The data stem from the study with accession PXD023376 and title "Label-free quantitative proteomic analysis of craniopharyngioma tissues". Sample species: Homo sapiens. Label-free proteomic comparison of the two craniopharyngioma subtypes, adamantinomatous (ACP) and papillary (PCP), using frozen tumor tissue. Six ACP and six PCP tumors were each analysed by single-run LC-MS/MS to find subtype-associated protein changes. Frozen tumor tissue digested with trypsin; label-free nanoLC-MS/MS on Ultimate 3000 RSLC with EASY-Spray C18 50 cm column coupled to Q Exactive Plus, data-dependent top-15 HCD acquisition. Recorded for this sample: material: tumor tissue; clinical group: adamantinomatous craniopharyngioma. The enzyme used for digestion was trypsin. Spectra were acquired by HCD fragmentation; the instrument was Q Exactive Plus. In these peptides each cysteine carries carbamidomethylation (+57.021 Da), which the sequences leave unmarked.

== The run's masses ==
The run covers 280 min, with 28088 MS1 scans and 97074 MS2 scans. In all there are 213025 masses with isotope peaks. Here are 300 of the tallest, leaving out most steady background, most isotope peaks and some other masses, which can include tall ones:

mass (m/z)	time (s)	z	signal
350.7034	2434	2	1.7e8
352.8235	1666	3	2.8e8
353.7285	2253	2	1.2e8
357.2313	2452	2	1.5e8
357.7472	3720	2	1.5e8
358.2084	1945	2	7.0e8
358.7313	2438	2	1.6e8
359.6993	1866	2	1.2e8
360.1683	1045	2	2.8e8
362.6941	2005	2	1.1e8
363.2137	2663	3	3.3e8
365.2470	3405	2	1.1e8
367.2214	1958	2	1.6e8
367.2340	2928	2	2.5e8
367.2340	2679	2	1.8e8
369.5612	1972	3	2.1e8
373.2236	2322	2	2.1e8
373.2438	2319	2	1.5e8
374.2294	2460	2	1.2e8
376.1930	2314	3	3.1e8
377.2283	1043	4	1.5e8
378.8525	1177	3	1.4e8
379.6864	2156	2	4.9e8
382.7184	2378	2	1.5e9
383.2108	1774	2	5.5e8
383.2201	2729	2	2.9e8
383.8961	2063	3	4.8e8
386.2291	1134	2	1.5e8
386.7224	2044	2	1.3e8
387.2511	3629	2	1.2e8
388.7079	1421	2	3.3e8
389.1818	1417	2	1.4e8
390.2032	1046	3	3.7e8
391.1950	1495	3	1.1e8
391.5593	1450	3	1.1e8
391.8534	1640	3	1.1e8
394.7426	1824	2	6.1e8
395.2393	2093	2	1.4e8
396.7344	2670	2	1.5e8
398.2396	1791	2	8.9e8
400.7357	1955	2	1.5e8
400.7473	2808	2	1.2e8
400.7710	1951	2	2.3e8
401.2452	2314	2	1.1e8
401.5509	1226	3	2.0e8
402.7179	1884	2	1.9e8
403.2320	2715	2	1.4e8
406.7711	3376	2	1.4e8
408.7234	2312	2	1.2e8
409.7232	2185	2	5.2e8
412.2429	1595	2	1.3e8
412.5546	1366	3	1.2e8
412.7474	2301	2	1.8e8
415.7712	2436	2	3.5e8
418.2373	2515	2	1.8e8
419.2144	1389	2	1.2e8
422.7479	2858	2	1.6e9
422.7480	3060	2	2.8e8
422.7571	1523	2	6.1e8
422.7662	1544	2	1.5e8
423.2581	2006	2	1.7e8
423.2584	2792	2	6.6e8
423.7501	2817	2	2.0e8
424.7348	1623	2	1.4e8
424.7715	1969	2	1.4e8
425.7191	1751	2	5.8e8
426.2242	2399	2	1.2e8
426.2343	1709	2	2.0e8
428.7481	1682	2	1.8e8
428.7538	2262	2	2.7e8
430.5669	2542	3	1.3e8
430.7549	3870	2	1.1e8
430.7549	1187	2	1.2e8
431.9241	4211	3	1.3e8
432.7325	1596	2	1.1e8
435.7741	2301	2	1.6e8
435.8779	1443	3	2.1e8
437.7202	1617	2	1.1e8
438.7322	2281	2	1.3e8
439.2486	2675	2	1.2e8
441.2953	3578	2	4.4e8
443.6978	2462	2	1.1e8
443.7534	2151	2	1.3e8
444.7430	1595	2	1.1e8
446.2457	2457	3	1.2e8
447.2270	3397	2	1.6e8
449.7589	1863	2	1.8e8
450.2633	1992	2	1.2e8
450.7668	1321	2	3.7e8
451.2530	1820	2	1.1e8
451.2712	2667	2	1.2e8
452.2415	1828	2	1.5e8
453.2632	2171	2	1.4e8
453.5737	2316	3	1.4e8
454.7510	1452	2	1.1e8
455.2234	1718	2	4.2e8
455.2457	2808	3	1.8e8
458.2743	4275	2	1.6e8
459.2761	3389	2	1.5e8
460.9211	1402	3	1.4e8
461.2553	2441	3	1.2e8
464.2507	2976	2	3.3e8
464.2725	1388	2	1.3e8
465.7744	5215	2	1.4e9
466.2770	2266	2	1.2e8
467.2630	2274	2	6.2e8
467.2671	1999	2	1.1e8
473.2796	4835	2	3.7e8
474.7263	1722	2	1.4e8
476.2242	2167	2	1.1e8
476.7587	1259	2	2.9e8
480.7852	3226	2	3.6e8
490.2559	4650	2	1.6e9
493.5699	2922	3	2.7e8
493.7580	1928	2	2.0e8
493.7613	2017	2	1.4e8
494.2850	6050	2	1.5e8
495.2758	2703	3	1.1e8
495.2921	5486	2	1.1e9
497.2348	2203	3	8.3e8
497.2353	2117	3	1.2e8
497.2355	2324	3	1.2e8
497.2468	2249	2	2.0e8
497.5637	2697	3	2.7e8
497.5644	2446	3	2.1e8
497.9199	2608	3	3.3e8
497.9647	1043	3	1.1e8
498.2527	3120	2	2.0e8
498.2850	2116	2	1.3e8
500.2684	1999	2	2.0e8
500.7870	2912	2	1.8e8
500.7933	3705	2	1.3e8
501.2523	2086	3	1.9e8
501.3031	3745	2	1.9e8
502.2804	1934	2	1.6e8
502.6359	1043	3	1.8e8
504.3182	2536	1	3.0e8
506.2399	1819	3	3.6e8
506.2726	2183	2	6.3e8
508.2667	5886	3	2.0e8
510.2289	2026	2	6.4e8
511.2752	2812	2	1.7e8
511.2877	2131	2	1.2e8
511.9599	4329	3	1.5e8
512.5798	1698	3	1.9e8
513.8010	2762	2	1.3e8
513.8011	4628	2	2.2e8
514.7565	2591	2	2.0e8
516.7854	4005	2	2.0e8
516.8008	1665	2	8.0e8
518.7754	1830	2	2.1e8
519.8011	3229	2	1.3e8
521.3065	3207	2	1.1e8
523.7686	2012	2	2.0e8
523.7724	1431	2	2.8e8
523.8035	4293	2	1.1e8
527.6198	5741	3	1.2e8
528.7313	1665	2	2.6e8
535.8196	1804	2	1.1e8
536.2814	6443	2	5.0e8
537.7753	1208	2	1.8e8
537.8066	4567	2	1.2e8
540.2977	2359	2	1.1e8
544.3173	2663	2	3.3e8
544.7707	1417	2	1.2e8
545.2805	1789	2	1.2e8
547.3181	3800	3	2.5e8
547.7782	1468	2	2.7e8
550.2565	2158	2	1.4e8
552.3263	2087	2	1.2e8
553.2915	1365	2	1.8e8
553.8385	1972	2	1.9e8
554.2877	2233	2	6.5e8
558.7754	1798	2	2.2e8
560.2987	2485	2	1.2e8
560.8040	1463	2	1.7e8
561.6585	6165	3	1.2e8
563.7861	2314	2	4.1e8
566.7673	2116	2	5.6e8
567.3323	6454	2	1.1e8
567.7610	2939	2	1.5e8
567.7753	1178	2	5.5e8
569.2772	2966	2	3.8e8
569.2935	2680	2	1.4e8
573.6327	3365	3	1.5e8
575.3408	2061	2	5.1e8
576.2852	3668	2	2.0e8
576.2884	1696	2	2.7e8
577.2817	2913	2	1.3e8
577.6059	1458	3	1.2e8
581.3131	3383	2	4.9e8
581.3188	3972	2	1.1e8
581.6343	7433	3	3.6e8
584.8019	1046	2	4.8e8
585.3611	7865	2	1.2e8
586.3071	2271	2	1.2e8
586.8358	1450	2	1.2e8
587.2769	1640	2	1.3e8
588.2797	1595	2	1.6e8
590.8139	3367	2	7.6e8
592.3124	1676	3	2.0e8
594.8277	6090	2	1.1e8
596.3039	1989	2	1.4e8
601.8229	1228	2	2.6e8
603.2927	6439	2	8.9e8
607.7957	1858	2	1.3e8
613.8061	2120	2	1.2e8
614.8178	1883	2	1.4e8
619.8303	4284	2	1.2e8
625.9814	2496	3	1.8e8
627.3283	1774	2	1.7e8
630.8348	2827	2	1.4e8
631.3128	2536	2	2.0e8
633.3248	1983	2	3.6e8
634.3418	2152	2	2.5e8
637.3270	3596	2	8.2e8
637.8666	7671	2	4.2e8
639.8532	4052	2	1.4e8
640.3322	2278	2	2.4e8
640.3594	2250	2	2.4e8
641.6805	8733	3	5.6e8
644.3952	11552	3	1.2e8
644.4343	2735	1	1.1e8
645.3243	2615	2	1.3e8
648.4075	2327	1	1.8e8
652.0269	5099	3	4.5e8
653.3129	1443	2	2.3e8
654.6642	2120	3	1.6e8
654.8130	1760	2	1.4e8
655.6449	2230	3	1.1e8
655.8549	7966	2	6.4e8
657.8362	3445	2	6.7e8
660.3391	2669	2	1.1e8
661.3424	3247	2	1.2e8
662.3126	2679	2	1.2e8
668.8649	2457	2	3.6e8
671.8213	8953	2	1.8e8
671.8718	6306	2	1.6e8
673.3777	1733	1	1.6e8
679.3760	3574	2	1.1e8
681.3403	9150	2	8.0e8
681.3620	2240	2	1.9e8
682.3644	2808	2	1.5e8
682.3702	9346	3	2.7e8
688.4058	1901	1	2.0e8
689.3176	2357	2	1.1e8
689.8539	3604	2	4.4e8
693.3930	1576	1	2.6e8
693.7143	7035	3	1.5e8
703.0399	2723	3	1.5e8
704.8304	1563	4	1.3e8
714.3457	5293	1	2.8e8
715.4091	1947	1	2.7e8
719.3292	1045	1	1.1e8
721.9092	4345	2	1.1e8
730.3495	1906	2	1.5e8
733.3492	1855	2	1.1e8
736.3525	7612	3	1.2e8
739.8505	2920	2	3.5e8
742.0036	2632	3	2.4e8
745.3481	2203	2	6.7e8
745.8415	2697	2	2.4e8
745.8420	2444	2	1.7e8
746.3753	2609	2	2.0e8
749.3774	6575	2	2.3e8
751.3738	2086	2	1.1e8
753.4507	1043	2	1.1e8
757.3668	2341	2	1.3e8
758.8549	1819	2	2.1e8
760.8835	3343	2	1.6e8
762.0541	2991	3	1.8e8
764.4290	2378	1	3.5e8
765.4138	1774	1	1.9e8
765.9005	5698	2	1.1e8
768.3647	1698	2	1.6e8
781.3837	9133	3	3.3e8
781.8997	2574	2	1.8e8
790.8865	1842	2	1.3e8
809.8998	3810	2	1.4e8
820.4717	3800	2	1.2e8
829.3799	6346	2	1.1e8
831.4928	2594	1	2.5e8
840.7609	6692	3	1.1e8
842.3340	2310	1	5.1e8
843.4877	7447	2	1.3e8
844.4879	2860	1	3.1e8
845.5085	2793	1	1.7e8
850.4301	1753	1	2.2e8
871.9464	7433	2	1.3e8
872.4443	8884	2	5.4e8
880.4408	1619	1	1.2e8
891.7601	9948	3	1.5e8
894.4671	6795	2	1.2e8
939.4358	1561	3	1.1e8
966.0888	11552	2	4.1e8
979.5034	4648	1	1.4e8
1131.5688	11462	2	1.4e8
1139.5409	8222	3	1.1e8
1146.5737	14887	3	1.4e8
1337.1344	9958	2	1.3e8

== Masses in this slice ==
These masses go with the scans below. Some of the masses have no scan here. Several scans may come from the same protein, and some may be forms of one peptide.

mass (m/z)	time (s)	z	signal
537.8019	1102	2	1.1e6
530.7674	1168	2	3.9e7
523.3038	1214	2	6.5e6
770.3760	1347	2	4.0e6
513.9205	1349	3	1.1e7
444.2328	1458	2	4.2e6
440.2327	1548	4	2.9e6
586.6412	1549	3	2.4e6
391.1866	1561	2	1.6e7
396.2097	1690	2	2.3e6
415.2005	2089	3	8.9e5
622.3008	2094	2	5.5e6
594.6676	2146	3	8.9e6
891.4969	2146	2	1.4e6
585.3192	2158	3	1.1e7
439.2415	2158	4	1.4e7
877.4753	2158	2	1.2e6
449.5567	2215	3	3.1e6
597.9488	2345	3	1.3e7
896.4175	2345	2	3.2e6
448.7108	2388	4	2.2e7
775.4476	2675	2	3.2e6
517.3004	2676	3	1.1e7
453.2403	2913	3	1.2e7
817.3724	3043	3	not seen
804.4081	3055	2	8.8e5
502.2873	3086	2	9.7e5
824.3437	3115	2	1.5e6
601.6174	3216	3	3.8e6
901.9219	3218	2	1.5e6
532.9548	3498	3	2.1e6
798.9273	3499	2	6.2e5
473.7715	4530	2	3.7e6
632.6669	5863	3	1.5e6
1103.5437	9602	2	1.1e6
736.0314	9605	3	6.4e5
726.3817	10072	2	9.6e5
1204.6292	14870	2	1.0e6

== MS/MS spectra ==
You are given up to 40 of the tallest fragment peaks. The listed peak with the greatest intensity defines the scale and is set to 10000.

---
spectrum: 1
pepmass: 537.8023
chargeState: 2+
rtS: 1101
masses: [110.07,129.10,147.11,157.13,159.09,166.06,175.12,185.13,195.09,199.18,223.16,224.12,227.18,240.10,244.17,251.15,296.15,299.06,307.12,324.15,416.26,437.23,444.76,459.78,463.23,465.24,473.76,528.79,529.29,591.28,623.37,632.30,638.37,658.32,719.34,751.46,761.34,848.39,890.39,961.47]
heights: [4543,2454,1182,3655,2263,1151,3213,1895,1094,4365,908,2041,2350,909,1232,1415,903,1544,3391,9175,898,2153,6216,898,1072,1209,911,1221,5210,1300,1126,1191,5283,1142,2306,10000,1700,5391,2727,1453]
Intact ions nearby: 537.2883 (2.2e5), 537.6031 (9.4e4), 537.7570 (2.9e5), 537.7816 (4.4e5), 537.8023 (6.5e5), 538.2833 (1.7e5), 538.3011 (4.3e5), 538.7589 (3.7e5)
Leading candidate: WHLTHRPK
Confidence in the match: near certain
Protein: Thrombospondin-2 (THBS2, P35442)
Marked peaks: 110.07 is imm H; 129.10 is y1-18; 147.11 is y1; 159.09 is imm W; 223.16 is int(HL-28); 244.17 is y2; 251.15 is int(HL); 296.15 is a2; 324.15 is b2; 437.23 is b3; 444.76 is y7^2; 529.29 is precursor-17^2; 638.37 is y5; 751.46 is y6

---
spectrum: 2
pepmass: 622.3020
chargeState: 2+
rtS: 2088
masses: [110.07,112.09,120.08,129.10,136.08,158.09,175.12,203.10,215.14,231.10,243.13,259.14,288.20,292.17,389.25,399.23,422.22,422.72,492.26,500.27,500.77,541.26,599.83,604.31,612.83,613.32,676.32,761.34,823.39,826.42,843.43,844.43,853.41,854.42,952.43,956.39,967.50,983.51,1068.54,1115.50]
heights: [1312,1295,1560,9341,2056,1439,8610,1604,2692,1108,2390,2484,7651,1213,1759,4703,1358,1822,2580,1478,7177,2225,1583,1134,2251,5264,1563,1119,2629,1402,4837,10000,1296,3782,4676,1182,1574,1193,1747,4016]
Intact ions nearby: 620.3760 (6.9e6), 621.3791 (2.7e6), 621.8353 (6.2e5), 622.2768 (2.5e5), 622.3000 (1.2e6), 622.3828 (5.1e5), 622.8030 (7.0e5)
Leading candidate: KYEFGESDLR
Confidence in the match: near certain
Protein: Cytoplasmic dynein 1 heavy chain 1 (DYNC1H1, Q14204)
Marked peaks: 112.09 is imm R-17; 120.08 is imm F; 136.08 is imm Y; 158.09 is y1-17; 175.12 is y1; 288.20 is y2; 292.17 is b2; 676.32 is y6; 823.39 is y7; 952.43 is y8; 956.39 is b8; 1115.50 is y9

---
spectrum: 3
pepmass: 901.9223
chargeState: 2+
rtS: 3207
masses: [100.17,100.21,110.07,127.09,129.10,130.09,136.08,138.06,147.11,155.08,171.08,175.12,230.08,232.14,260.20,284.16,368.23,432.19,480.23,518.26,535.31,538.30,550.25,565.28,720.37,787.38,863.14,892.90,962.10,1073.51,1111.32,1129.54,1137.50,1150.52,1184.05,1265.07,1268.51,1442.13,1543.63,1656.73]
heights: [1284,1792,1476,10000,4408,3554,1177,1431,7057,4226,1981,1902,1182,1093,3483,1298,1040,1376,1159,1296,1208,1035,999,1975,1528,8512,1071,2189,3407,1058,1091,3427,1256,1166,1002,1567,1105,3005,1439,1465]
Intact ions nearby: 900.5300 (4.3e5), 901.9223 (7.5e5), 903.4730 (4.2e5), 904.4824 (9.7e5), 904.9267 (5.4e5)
Leading candidate: NDGSAERPYFMSSTLK
Confidence in the match: very likely
Protein: Choline transporter-like protein 2 (SLC44A2, Q8IWA5)
Marked peaks: 129.10 is y1-18; 130.09 is y1-17; 136.08 is imm Y; 147.11 is y1; 230.08 is b2; 260.20 is y2; 480.23 is y8-17^2; 535.31 is y5; 787.38 is y14^2; 892.90 is precursor-18^2; 1073.51 is y9; 1137.50 is b10; 1268.51 is b11; 1543.63 is b14; 1656.73 is b15

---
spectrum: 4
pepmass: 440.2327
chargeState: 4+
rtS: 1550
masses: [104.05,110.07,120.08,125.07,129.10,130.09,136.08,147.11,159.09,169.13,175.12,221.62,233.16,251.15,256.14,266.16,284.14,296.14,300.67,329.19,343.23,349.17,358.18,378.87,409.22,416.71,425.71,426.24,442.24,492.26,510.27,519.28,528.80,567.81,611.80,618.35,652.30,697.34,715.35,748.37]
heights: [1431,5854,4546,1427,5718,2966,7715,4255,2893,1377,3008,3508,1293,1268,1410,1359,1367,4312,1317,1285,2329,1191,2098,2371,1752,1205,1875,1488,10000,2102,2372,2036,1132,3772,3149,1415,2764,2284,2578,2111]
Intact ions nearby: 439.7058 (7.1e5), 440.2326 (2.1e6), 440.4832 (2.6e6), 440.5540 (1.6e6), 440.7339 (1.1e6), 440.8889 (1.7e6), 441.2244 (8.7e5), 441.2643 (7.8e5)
Leading candidate: SAHLTNPWNEHKPVK
Confidence in the match: near certain
Protein: YTH domain-containing protein 1 (YTHDC1, Q96MU7)
Marked peaks: 110.07 is imm H; 129.10 is y1-18; 130.09 is y1-17; 147.11 is y1; 159.09 is imm W; 296.14 is b3; 343.23 is y3; 378.87 is y9^3; 409.22 is b4; 426.24 is y7^2; 492.26 is b5-18; 510.27 is b5; 519.28 is y8^2; 567.81 is y9^2

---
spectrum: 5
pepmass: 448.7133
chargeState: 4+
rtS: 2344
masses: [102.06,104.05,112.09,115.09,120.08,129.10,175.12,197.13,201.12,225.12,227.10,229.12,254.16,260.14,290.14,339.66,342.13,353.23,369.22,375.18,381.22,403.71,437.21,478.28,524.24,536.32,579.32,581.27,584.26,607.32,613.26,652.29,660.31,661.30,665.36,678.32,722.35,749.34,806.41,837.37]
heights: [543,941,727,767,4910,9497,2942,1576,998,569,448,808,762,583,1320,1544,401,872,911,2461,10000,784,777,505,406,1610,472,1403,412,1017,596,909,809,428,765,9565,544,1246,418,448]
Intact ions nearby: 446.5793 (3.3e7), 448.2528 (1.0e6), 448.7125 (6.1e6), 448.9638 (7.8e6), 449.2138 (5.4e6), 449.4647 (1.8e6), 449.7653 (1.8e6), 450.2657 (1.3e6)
Leading candidate: ELRPEDDMKPGSFDR
Confidence in the match: near certain
Protein: Galanin peptides (GAL, P22466)
Marked peaks: 102.06 is a1; 104.05 is imm M; 112.09 is imm R-17; 120.08 is imm F; 175.12 is y1; 225.12 is b2-18; 227.10 is int(PE); 254.16 is int(RP); 260.14 is int(MK); 290.14 is y2; 339.66 is y6^2; 342.13 is int(PED); 381.22 is b3-18; 403.71 is y7^2; 437.21 is y3; 478.28 is b4-18; 524.24 is y4; 581.27 is y5; 584.26 is y10^2; 607.32 is b5-18; 660.31 is y6-18; 678.32 is y6; 722.35 is b6-18; 806.41 is y7; 837.37 is b7-18

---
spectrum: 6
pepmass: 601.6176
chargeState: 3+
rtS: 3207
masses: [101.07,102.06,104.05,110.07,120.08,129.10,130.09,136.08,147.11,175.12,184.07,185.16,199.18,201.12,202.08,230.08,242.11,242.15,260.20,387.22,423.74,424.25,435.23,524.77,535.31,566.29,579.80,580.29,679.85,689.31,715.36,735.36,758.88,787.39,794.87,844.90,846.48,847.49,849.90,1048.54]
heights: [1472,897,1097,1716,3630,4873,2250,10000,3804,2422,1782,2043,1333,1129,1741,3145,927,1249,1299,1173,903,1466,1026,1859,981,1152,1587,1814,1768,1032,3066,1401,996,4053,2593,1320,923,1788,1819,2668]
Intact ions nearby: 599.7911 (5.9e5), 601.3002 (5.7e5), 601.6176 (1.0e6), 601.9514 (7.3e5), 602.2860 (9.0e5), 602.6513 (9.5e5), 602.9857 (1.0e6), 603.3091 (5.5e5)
Same neutral mass as scan 3, in a different charge state and at about the same time. Recurring here: that scan's b2, y1, y2, y5 and y14^2.
Leading candidate: NDGSAERPYFMSSTLK
Confidence in the match: near certain
Protein: Choline transporter-like protein 2 (SLC44A2, Q8IWA5)
Marked peaks: 102.06 is imm E; 104.05 is imm M; 120.08 is imm F; 129.10 is y1-18; 130.09 is y1-17; 136.08 is imm Y; 147.11 is y1; 202.08 is a2; 230.08 is b2; 260.20 is y2; 535.31 is y5; 679.85 is y11^2; 715.36 is y12^2; 758.88 is y13^2; 787.39 is y14^2; 844.90 is y15^2

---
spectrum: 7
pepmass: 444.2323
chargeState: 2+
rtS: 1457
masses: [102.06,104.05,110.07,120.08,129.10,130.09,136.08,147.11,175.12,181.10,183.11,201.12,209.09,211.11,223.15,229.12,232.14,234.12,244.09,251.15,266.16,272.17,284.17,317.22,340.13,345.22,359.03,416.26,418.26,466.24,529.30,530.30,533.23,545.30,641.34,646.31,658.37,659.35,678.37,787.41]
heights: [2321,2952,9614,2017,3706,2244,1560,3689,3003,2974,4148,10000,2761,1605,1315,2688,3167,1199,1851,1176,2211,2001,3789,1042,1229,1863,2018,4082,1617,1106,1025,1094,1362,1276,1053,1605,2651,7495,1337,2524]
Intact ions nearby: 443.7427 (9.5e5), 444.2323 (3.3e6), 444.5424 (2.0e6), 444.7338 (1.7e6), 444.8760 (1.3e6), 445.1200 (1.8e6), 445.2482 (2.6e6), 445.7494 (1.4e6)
Leading candidate: EVGGEALGR
Confidence in the match: near certain
Protein: Hemoglobin subunit beta (HBB, P68871) (or a close relative)
Marked peaks: 102.06 is a1; 175.12 is y1; 201.12 is a2; 211.11 is b2-18; 229.12 is b2; 232.14 is y2; 244.09 is int(GGE); 345.22 is y3; 416.26 is y4; 545.30 is y5; 641.34 is y7-18; 659.35 is y7

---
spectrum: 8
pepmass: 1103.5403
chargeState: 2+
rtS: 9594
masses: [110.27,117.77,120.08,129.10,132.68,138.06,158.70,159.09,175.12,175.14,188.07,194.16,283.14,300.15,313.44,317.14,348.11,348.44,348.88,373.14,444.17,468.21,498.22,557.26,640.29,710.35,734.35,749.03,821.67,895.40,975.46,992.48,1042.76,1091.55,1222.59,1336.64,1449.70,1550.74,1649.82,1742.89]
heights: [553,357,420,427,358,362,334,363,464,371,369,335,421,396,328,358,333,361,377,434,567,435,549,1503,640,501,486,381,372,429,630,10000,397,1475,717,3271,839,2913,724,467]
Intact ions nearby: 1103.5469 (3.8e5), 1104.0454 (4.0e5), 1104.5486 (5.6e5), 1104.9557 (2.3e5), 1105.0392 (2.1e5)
Leading candidate: GAEDALVTLNMVPGQSVYGER
Confidence in the match: near certain
Protein: RNA 2'-O-methyltransferase FBLL1 (FBLL1, A6NHQ2)
Marked peaks: 175.12 is y1; 283.14 is int(PGQ); 300.15 is int(DAL); 373.14 is b4; 444.17 is b5; 557.26 is b6; 710.35 is y6; 975.46 is y9-17; 992.48 is y9; 1091.55 is y10; 1222.59 is y11; 1336.64 is y12; 1449.70 is y13; 1550.74 is y14; 1649.82 is y15

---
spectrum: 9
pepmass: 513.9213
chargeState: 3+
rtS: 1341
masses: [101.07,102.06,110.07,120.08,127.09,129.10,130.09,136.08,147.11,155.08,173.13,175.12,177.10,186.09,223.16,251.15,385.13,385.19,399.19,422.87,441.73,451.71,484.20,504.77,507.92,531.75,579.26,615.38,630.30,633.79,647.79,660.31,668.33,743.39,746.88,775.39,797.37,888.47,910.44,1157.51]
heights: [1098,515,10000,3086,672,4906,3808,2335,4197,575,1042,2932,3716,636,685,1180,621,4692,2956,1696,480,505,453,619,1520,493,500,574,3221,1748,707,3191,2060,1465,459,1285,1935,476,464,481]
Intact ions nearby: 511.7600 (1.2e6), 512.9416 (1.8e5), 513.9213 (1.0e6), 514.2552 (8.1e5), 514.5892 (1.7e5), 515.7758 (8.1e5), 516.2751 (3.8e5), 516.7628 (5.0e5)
Leading candidate: GFSRPDHLSCHVK
Confidence in the match: near certain
Protein: Vascular endothelial zinc finger 1 (VEZF1, Q14119)
Marked peaks: 110.07 is imm H; 120.08 is imm F; 129.10 is y1-18; 130.09 is y1-17; 147.11 is y1; 177.10 is a2; 223.16 is int(HL-28); 251.15 is int(HL); 399.19 is b7^2; 484.20 is int(SCHV); 507.92 is precursor-18^3; 579.26 is b10^2; 630.30 is y5; 647.79 is b11^2; 660.31 is b6; 668.33 is y11^2; 743.39 is y6; 797.37 is b7; 910.44 is b8; 1157.51 is b10

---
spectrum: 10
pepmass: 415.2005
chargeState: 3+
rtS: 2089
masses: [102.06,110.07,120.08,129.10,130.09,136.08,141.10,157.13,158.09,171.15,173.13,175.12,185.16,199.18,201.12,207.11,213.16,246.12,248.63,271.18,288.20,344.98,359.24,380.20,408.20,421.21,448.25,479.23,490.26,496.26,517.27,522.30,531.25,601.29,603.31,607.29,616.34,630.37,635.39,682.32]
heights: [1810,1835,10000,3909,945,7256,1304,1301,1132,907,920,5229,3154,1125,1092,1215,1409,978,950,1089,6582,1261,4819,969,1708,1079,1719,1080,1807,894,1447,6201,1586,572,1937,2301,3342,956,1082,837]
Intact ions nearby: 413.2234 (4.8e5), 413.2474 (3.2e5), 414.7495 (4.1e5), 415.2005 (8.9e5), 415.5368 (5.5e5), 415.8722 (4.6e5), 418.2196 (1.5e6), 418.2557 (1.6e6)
Leading candidate: KYEFGESDLR
Confidence in the match: very likely
Protein: Cytoplasmic dynein 1 heavy chain 1 (DYNC1H1, Q14204)
Marked peaks: 102.06 is imm E; 120.08 is imm F; 136.08 is imm Y; 158.09 is y1-17; 175.12 is y1; 271.18 is y2-17; 288.20 is y2; 421.21 is b3; 490.26 is y4; 601.29 is y5-18; 607.29 is b5-18

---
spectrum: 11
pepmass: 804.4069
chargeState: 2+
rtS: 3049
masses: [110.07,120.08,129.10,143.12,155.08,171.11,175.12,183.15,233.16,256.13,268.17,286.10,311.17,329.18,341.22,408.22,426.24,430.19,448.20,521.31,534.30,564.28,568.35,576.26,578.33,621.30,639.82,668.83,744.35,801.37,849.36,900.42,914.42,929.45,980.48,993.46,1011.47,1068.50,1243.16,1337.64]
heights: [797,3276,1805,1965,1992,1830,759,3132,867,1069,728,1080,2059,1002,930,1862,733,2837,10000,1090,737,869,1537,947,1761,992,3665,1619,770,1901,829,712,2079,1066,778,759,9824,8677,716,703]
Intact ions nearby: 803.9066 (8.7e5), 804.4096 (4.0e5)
Leading candidate: no peptide assigned

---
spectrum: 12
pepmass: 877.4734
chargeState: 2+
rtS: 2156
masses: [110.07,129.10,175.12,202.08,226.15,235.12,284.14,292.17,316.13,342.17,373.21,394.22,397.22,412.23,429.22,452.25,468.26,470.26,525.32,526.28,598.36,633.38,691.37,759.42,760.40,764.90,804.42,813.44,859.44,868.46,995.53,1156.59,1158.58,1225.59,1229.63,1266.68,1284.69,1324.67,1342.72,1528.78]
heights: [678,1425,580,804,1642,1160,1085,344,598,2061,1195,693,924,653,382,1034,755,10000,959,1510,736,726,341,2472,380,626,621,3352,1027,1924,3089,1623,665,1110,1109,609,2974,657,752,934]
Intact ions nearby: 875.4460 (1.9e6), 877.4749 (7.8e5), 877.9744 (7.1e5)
Leading candidate: KPWLAYPHYKPPEK
Confidence in the match: near certain
Protein: Prenylcysteine oxidase 1 (PCYOX1, Q9UHG3)
Marked peaks: 110.07 is imm H; 129.10 is y1-18; 226.15 is b2; 235.12 is int(PH); 284.14 is int(PW); 292.17 is int(YK); 373.21 is y3; 394.22 is b3-18; 397.22 is int(PWL); 412.23 is b3; 452.25 is y4-18; 468.26 is int(PWLA); 470.26 is y4; 525.32 is b4; 526.28 is int(PHYK); 598.36 is y5; 691.37 is b11^2; 759.42 is b6; 764.90 is y12^2; 804.42 is b13^2; 813.44 is y13^2; 868.46 is precursor-18^2; 995.53 is y8; 1156.59 is b9; 1158.58 is y9; 1229.63 is y10; 1266.68 is b10-18; 1284.69 is b10; 1342.72 is y11; 1528.78 is y12

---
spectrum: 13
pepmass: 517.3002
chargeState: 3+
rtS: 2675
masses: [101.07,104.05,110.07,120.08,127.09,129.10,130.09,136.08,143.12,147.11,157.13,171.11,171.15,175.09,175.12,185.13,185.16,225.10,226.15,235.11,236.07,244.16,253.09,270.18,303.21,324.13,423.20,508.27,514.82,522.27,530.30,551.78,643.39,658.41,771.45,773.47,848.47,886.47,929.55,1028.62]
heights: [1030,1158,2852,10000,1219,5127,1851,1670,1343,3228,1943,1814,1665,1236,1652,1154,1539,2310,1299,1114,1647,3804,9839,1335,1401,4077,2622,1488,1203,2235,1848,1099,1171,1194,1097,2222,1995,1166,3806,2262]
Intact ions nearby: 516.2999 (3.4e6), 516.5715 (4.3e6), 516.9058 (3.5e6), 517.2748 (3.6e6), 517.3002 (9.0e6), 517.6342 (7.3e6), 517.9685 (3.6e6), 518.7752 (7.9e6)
Leading candidate: DHAVVVGVYRPLPK
Confidence in the match: near certain
Protein: RNA 2'-O-methyltransferase FBLL1 (FBLL1, A6NHQ2)
Marked peaks: 110.07 is imm H; 129.10 is y1-18; 130.09 is y1-17; 136.08 is imm Y; 143.12 is int(AV-28); 147.11 is y1; 171.11 is int(AV); 225.10 is a2; 226.15 is y2-18; 244.16 is y2; 253.09 is b2; 270.18 is int(AVV); 324.13 is b3; 423.20 is b4; 514.82 is y9^2; 522.27 is b5; 530.30 is int(YRPL); 773.47 is y6; 929.55 is y8; 1028.62 is y9

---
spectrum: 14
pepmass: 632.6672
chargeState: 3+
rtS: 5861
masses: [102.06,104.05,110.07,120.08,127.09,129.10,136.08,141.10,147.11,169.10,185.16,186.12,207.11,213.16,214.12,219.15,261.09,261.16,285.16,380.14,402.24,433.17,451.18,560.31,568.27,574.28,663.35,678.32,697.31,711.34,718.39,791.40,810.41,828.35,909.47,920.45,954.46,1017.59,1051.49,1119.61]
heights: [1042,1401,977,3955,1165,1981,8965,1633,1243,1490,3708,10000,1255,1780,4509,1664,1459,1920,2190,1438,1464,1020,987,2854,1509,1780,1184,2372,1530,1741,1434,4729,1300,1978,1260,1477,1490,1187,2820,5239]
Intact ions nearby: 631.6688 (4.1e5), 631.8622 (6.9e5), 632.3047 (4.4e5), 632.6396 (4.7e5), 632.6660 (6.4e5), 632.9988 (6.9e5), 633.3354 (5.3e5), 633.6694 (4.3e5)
Leading candidate: NVAYDTLPIVVHGN(deam)GPTK
Confidence in the match: near certain
Protein: Multifunctional procollagen lysine hydroxylase and glycosyltransferase LH3 (PLOD3, O60568)
Marked peaks: 110.07 is imm H; 129.10 is y1-18; 136.08 is imm Y; 147.11 is y1; 185.16 is int(IV-28); 186.12 is a2; 213.16 is int(IV); 214.12 is b2; 285.16 is b3; 380.14 is int(YDT); 402.24 is y4; 451.18 is int(AYDT); 560.31 is y11^2; 574.28 is y6; 711.34 is y7; 810.41 is y8; 909.47 is y9; 1119.61 is y11

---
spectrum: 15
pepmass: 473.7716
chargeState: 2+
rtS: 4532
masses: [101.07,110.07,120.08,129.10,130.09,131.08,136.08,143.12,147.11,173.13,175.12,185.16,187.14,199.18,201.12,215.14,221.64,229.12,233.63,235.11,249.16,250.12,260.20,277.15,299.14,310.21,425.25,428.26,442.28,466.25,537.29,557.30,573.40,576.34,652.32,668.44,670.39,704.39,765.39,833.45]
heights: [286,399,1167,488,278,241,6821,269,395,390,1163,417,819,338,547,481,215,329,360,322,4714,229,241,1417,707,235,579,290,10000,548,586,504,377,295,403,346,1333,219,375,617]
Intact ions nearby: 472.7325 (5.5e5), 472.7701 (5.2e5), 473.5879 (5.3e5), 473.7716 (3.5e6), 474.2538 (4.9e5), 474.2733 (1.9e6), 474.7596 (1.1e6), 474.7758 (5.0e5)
Leading candidate: LYLDPGLR
Confidence in the match: near certain
Protein: Multifunctional procollagen lysine hydroxylase and glycosyltransferase LH3 (PLOD3, O60568)
Marked peaks: 136.08 is imm Y; 175.12 is y1; 201.12 is int(LD-28); 221.64 is y4^2; 229.12 is int(LD); 249.16 is a2; 277.15 is b2; 425.25 is y4-17; 442.28 is y4; 557.30 is y5; 670.39 is y6; 833.45 is y7

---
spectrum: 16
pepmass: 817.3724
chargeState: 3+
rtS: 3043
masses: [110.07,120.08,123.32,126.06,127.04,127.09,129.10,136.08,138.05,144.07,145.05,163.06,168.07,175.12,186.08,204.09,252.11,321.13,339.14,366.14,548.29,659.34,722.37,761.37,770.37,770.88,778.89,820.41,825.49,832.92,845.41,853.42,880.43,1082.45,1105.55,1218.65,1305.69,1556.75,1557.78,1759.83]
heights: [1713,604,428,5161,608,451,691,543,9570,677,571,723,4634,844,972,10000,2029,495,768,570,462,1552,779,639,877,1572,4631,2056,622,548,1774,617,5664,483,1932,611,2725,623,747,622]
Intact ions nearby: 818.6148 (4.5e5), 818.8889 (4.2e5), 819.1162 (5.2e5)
Leading candidate: N(HexNAc2Hex3)HSIFLADINQER at M+1
Confidence in the match: very likely
Protein: Palmitoyl-protein thioesterase 1 (PPT1, P50897)
Marked peaks: 110.07 is imm H; 120.08 is imm F; 138.05 is HexNAc fragment oxonium; 144.07 is HexNAc fragment oxonium; 168.07 is HexNAc-2H2O oxonium; 175.12 is y1; 186.08 is HexNAc-H2O oxonium; 204.09 is HexNAc oxonium; 252.11 is b2; 321.13 is b3-18; 339.14 is b3; 366.14 is HexHexNAc oxonium; 659.34 is y5; 778.89 is Y0^2; 845.41 is y7; 880.43 is b8-18; 1105.55 is y9; 1218.65 is y10; 1305.69 is y11; 1759.83 is Y1

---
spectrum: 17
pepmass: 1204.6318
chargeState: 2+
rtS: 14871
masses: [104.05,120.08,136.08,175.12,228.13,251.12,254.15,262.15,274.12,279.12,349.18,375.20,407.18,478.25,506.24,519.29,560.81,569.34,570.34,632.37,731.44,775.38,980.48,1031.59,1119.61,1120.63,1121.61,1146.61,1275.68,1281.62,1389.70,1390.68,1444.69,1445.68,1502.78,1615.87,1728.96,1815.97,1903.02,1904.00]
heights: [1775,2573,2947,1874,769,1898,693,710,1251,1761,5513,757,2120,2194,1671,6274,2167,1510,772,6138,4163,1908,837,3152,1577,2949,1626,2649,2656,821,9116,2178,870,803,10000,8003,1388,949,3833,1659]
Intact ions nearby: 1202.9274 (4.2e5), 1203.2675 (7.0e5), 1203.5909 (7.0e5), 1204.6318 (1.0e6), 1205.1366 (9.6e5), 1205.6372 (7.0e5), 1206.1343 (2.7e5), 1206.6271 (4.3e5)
Leading candidate: MFAGVSSIILNEDNSVVLGISSR
Confidence in the match: near certain
Protein: Cytoplasmic dynein 1 heavy chain 1 (DYNC1H1, Q14204)
Marked peaks: 104.05 is imm M; 120.08 is imm F; 175.12 is y1; 228.13 is int(LN); 251.12 is a2; 262.15 is y2; 279.12 is b2; 349.18 is y3; 375.20 is int(FAGV); 407.18 is b4; 478.25 is a5; 506.24 is b5; 519.29 is y5; 632.37 is y6; 731.44 is y7; 775.38 is b8-18; 1031.59 is y10; 1146.61 is y11; 1389.70 is y13; 1502.78 is y14; 1615.87 is y15; 1728.96 is y16; 1815.97 is y17; 1903.02 is y18

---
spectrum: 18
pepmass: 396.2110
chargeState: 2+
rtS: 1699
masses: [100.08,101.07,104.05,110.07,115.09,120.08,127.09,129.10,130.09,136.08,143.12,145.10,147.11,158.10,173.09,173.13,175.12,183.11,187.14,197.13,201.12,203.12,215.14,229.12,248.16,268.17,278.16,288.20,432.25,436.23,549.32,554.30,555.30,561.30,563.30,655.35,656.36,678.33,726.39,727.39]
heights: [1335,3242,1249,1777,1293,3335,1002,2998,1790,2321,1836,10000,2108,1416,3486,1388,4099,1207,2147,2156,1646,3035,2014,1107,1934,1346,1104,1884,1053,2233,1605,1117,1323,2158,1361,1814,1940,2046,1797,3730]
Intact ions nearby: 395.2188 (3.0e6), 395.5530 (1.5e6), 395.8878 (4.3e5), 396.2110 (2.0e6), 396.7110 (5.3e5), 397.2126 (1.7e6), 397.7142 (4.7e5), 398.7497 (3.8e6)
Leading candidate: LDLSDTK
Confidence in the match: very likely
Protein: Retinol dehydrogenase 11 (RDH11, Q8TC12) (or a close relative)
Marked peaks: 129.10 is y1-18; 130.09 is y1-17; 147.11 is y1; 201.12 is a2; 229.12 is b2; 248.16 is y2; 563.30 is y5; 678.33 is y6

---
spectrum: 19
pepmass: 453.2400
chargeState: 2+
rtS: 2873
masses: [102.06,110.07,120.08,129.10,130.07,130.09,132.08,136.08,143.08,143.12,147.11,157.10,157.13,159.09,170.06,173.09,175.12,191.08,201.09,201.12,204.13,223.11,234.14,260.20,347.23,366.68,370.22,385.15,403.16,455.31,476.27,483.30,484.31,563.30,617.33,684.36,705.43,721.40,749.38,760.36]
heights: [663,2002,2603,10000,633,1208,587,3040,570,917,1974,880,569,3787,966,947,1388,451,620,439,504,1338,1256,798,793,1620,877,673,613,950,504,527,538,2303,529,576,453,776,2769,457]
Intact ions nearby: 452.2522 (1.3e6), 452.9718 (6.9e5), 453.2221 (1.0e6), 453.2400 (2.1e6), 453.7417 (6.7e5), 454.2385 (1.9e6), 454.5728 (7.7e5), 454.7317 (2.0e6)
Leading candidate: GVWSELSK
Confidence in the match: near certain
Protein: Cytoplasmic dynein 1 heavy chain 1 (DYNC1H1, Q14204)
Marked peaks: 102.06 is imm E; 129.10 is a2; 130.09 is y1-17; 147.11 is y1; 157.10 is b2; 159.09 is imm W; 201.12 is int(LS); 234.14 is y2; 347.23 is y3; 366.68 is y6-17^2; 385.15 is int(WSE-18); 403.16 is int(WSE); 476.27 is y4; 563.30 is y5; 749.38 is y6

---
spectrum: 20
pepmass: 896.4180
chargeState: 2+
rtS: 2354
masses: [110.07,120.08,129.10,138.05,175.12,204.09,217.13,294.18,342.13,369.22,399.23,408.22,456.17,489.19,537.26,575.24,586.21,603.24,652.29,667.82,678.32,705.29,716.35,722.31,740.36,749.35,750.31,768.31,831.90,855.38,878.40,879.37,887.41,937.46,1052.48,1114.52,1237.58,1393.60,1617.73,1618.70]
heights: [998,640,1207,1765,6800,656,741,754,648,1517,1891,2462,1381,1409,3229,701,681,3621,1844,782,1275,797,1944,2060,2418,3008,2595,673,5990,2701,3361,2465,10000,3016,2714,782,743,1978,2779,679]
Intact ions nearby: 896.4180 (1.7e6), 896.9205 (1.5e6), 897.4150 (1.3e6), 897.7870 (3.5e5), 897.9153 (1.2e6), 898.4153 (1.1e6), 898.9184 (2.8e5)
Leading candidate: ELRPEDDMKPGSFDR
Confidence in the match: very likely
Protein: Galanin peptides (GAL, P22466)
Marked peaks: 120.08 is imm F; 175.12 is y1; 342.13 is int(PED); 399.23 is b3; 678.32 is y6; 740.36 is b6; 831.90 is y14^2; 855.38 is b7; 887.41 is precursor-18^2; 937.46 is y8; 1052.48 is y9; 1114.52 is b9; 1393.60 is y12; 1617.73 is b14

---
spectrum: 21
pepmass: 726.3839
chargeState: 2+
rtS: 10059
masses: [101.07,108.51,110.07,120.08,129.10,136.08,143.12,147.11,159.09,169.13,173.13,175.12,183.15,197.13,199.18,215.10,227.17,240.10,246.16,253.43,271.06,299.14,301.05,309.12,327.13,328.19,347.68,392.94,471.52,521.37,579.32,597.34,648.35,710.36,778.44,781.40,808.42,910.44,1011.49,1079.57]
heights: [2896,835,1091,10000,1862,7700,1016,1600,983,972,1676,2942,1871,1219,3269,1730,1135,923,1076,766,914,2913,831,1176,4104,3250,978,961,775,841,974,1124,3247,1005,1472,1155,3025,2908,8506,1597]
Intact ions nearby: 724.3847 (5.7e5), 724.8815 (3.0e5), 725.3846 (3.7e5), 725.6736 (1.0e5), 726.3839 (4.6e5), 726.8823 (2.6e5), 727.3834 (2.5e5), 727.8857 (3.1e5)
Leading candidate: VDLITFDTPFAGR
Confidence in the match: likely
Protein: Biotinidase (BTD, P43251), if the peptide is right
Marked peaks: 120.08 is imm F; 175.12 is y1; 215.10 is b2; 328.19 is b3; 648.35 is y6; 910.44 is y8; 1011.49 is y9

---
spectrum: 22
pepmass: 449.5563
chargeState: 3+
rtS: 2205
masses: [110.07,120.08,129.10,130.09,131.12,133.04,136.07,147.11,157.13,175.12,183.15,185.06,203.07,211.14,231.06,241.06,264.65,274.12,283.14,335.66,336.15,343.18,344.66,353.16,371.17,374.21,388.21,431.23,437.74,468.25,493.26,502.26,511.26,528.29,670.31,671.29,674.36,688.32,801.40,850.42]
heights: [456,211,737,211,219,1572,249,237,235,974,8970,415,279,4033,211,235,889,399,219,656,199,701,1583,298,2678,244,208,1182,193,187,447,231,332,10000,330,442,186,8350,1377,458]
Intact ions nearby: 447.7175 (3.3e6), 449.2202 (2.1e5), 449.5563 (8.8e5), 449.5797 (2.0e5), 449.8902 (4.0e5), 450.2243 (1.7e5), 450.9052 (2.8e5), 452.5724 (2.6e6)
Leading candidate: DDIESLHDKFK
Confidence in the match: very likely
Protein: Cytoplasmic dynein 1 heavy chain 1 (DYNC1H1, Q14204)
Marked peaks: 110.07 is imm H; 120.08 is imm F; 129.10 is y1-18; 130.09 is y1-17; 147.11 is y1; 203.07 is a2; 231.06 is b2; 437.74 is y7^2; 493.26 is y8-18^2; 502.26 is y8^2; 674.36 is y5

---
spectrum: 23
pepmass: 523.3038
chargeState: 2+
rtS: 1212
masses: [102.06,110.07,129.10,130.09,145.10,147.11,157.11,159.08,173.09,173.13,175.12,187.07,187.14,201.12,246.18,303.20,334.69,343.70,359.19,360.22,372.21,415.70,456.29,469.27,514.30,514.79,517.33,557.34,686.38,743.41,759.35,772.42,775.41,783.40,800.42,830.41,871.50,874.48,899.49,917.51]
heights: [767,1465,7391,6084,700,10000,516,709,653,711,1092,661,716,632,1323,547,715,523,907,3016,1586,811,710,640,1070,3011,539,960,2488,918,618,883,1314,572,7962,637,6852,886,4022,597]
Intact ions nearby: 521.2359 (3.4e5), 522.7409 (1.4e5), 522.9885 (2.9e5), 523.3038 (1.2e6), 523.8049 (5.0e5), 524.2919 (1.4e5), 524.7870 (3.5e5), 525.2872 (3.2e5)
Leading candidate: RVTVTEGGVK
Confidence in the match: near certain
Protein: RNA 2'-O-methyltransferase FBLL1 (FBLL1, A6NHQ2)
Marked peaks: 102.06 is imm E; 129.10 is y1-18; 130.09 is y1-17; 147.11 is y1; 159.08 is int(EG-28); 173.13 is int(VT-28); 187.07 is int(EG); 201.12 is int(VT); 246.18 is y2; 303.20 is y3; 334.69 is b6-18^2; 343.70 is b6^2; 360.22 is y4; 372.21 is b7^2; 456.29 is b4; 514.30 is precursor-18^2; 514.79 is precursor-17^2; 557.34 is b5; 686.38 is b6; 743.41 is b7; 772.42 is y8-18; 783.40 is b8-17; 800.42 is b8; 871.50 is a9; 899.49 is b9

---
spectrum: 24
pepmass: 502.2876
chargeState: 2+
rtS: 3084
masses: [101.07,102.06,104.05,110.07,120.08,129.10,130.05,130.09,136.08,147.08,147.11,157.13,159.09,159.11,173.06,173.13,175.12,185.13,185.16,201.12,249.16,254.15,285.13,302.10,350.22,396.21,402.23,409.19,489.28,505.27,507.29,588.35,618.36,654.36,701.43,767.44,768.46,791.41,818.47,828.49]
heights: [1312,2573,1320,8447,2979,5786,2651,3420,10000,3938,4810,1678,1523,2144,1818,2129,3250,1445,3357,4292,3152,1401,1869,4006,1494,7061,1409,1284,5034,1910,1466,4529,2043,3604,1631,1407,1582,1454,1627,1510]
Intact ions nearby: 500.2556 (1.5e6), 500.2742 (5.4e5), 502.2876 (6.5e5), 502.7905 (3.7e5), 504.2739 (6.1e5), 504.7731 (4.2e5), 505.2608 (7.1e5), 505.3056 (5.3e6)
Leading candidate: VLHFFNVK
Confidence in the match: near certain
Protein: Protein transport protein Sec24D (SEC24D, O94855)
Marked peaks: 110.07 is imm H; 120.08 is imm F; 129.10 is y1-18; 130.09 is y1-17; 147.11 is y1; 185.16 is a2; 254.15 is y4^2; 350.22 is b3; 396.21 is y6^2; 409.19 is int(FFN); 489.28 is y4-18; 507.29 is y4; 654.36 is y5; 791.41 is y6
Looks chimeric with: LASILTSAAR, charge 2, m/z 501.80; its peaks: 175.12 is y1; 185.13 is b2; 505.27 is y5; 618.36 is y6; 818.47 is y8; 828.49 is b9

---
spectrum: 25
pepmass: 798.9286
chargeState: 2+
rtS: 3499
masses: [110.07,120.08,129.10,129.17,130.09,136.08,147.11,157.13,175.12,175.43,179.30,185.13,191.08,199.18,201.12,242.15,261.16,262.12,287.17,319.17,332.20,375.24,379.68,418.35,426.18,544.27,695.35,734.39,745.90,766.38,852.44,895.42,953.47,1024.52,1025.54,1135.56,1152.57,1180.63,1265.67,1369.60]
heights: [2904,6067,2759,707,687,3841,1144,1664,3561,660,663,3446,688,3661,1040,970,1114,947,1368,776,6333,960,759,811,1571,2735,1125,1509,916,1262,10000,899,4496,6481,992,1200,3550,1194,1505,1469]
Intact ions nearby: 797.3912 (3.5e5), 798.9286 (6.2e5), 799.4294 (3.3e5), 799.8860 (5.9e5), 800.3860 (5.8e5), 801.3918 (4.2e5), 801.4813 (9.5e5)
Leading candidate: ALFLQATPHQDISR
Confidence in the match: near certain
Protein: Meteorin (METRN, Q9UJH8)
Marked peaks: 110.07 is imm H; 120.08 is imm F; 157.13 is a2; 175.12 is y1; 185.13 is b2; 201.12 is int(IS); 242.15 is int(LQ); 261.16 is int(LF); 332.20 is b3; 375.24 is y3; 852.44 is y7; 953.47 is y8; 1024.52 is y9; 1135.56 is y10-17; 1152.57 is y10; 1265.67 is y11

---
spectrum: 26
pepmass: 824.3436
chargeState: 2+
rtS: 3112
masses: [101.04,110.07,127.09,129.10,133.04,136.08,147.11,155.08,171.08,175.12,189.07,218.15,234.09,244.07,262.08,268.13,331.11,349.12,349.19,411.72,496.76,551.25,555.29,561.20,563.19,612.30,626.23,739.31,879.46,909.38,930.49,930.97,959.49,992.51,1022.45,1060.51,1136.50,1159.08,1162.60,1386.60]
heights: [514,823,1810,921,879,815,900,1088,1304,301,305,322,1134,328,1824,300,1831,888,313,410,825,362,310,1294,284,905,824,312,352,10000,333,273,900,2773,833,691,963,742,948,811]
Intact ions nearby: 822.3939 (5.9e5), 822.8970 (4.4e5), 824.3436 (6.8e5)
Leading candidate: CTSYNIPCTSDMAK
Confidence in the match: near certain
Protein: Protein transport protein Sec24C (SEC24C, P53992)
Marked peaks: 129.10 is y1-18; 133.04 is a1; 136.08 is imm Y; 147.11 is y1; 218.15 is y2; 234.09 is a2; 244.07 is b2-18; 262.08 is b2; 331.11 is b3-18; 349.12 is b3; 349.19 is y3; 551.25 is y5; 561.20 is int(PCTSD); 626.23 is b5; 739.31 is b6; 909.38 is y8; 1022.45 is y9; 1136.50 is y10; 1386.60 is y12

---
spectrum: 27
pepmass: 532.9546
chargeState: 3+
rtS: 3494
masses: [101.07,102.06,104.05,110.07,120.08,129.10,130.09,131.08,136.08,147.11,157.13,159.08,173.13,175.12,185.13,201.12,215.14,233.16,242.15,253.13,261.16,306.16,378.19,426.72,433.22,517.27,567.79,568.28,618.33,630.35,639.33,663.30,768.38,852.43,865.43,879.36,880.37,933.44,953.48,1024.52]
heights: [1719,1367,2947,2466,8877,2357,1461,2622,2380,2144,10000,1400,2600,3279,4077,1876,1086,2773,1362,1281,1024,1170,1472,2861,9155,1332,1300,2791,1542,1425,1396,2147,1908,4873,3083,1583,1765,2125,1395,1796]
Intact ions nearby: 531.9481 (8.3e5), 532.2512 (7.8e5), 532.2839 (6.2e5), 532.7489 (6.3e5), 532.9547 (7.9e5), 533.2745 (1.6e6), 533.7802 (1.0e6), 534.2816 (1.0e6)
Same neutral mass as scan 25, at another charge and at about the same time. The peaks in common include that scan's b2, y1, y7, y8 and y9.
Leading candidate: ALFLQATPHQDISR
Confidence in the match: near certain
Protein: Meteorin (METRN, Q9UJH8)
Marked peaks: 101.07 is imm Q; 110.07 is imm H; 120.08 is imm F; 157.13 is a2; 173.13 is int(IS-28); 175.12 is y1; 185.13 is b2; 201.12 is int(IS); 233.16 is int(LF-28); 242.15 is int(LQ); 261.16 is int(LF); 378.19 is y6^2; 426.72 is y7^2; 567.79 is y10-18^2; 568.28 is y10-17^2; 618.33 is y5; 852.43 is y7; 953.48 is y8; 1024.52 is y9

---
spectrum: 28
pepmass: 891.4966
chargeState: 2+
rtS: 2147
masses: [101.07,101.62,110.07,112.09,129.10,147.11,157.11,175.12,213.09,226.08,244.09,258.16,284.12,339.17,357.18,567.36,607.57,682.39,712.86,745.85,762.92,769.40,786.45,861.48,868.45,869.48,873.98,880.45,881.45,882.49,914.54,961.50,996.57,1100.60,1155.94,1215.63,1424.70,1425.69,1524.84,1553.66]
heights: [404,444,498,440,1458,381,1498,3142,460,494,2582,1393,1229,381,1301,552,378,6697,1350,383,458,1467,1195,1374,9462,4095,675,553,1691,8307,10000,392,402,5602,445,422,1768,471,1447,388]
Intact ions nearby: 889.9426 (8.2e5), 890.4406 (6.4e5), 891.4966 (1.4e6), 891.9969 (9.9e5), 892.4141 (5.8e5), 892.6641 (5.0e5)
Leading candidate: RTPVIDADKPVSSQLR
Confidence in the match: very likely
Protein: Cytoplasmic dynein 1 heavy chain 1 (DYNC1H1, Q14204)
Marked peaks: 101.07 is imm Q; 112.09 is imm R-17; 157.11 is y1-18; 175.12 is y1; 258.16 is b2; 567.36 is b5; 682.39 is b6; 762.92 is y14^2; 786.45 is y7; 868.45 is b8; 882.49 is precursor-18^2; 914.54 is y8; 1100.60 is y10; 1215.63 is y11; 1524.84 is y14

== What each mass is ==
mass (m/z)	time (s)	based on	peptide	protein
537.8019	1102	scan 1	WHLTHRPK	THBS2
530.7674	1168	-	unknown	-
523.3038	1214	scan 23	RVTVTEGGVK	FBLL1
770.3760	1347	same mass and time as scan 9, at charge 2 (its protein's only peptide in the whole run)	GFSRPDHLSCHVK	VEZF1 (rests on one peptide)
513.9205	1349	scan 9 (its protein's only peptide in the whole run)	GFSRPDHLSCHVK	VEZF1 (rests on one peptide)
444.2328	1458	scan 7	EVGGEALGR	HBB (or a close relative)
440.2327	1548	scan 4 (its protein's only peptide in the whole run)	SAHLTNPWNEHKPVK	YTHDC1 (rests on one peptide)
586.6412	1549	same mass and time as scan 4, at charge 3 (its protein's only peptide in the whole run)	SAHLTNPWNEHKPVK	YTHDC1 (rests on one peptide)
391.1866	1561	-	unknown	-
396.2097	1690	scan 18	LDLSDTK	RDH11 (or a close relative)
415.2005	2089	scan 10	KYEFGESDLR	DYNC1H1
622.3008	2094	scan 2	KYEFGESDLR	DYNC1H1
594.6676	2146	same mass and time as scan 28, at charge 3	RTPVIDADKPVSSQLR	DYNC1H1
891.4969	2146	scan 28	RTPVIDADKPVSSQLR	DYNC1H1
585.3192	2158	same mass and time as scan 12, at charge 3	KPWLAYPHYKPPEK	PCYOX1
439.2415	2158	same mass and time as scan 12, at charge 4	KPWLAYPHYKPPEK	PCYOX1
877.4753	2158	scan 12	KPWLAYPHYKPPEK	PCYOX1
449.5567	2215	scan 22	DDIESLHDKFK	DYNC1H1
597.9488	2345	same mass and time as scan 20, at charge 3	ELRPEDDMKPGSFDR	GAL
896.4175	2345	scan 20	ELRPEDDMKPGSFDR	GAL
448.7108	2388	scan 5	ELRPEDDMKPGSFDR	GAL
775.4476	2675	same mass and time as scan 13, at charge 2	DHAVVVGVYRPLPK	FBLL1
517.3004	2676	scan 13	DHAVVVGVYRPLPK	FBLL1
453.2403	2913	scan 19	GVWSELSK	DYNC1H1
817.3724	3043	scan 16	N(HexNAc2Hex3)HSIFLADINQER at M+1	PPT1
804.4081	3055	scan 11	unknown	-
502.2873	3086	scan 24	VLHFFNVK	SEC24D
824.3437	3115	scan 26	CTSYNIPCTSDMAK	SEC24C
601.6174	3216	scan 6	NDGSAERPYFMSSTLK	SLC44A2
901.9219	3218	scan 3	NDGSAERPYFMSSTLK	SLC44A2
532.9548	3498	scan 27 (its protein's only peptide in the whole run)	ALFLQATPHQDISR	METRN (rests on one peptide)
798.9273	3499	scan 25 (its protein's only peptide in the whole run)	ALFLQATPHQDISR	METRN (rests on one peptide)
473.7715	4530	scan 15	LYLDPGLR	PLOD3
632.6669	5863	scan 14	NVAYDTLPIVVHGN(deam)GPTK	PLOD3
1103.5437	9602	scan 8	GAEDALVTLNMVPGQSVYGER	FBLL1
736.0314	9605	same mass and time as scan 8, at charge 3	GAEDALVTLNMVPGQSVYGER	FBLL1
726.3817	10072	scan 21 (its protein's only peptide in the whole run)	VDLITFDTPFAGR (uncertain)	BTD, if the peptide is right (rests on one peptide)
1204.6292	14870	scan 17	MFAGVSSIILNEDNSVVLGISSR	DYNC1H1

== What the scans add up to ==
- Scans 2, 10, 17, 19, 22 and 28: 5 peptides of Cytoplasmic dynein 1 heavy chain 1 (DYNC1H1, Q14204). These scans cover residues 121-136, 614-624, 1331-1338, 1657-1679 and 4204-4213 of its 4646 residues.
- Scans 8, 13 and 23: 3 peptides of RNA 2'-O-methyltransferase FBLL1 (FBLL1, A6NHQ2). These scans cover residues 113-143 and 317-330 of its 334 residues.
- Scans 14 and 15: 2 peptides of Multifunctional procollagen lysine hydroxylase and glycosyltransferase LH3 (PLOD3, O60568). These scans cover residues 198-205 and 242-259 of its 738 residues.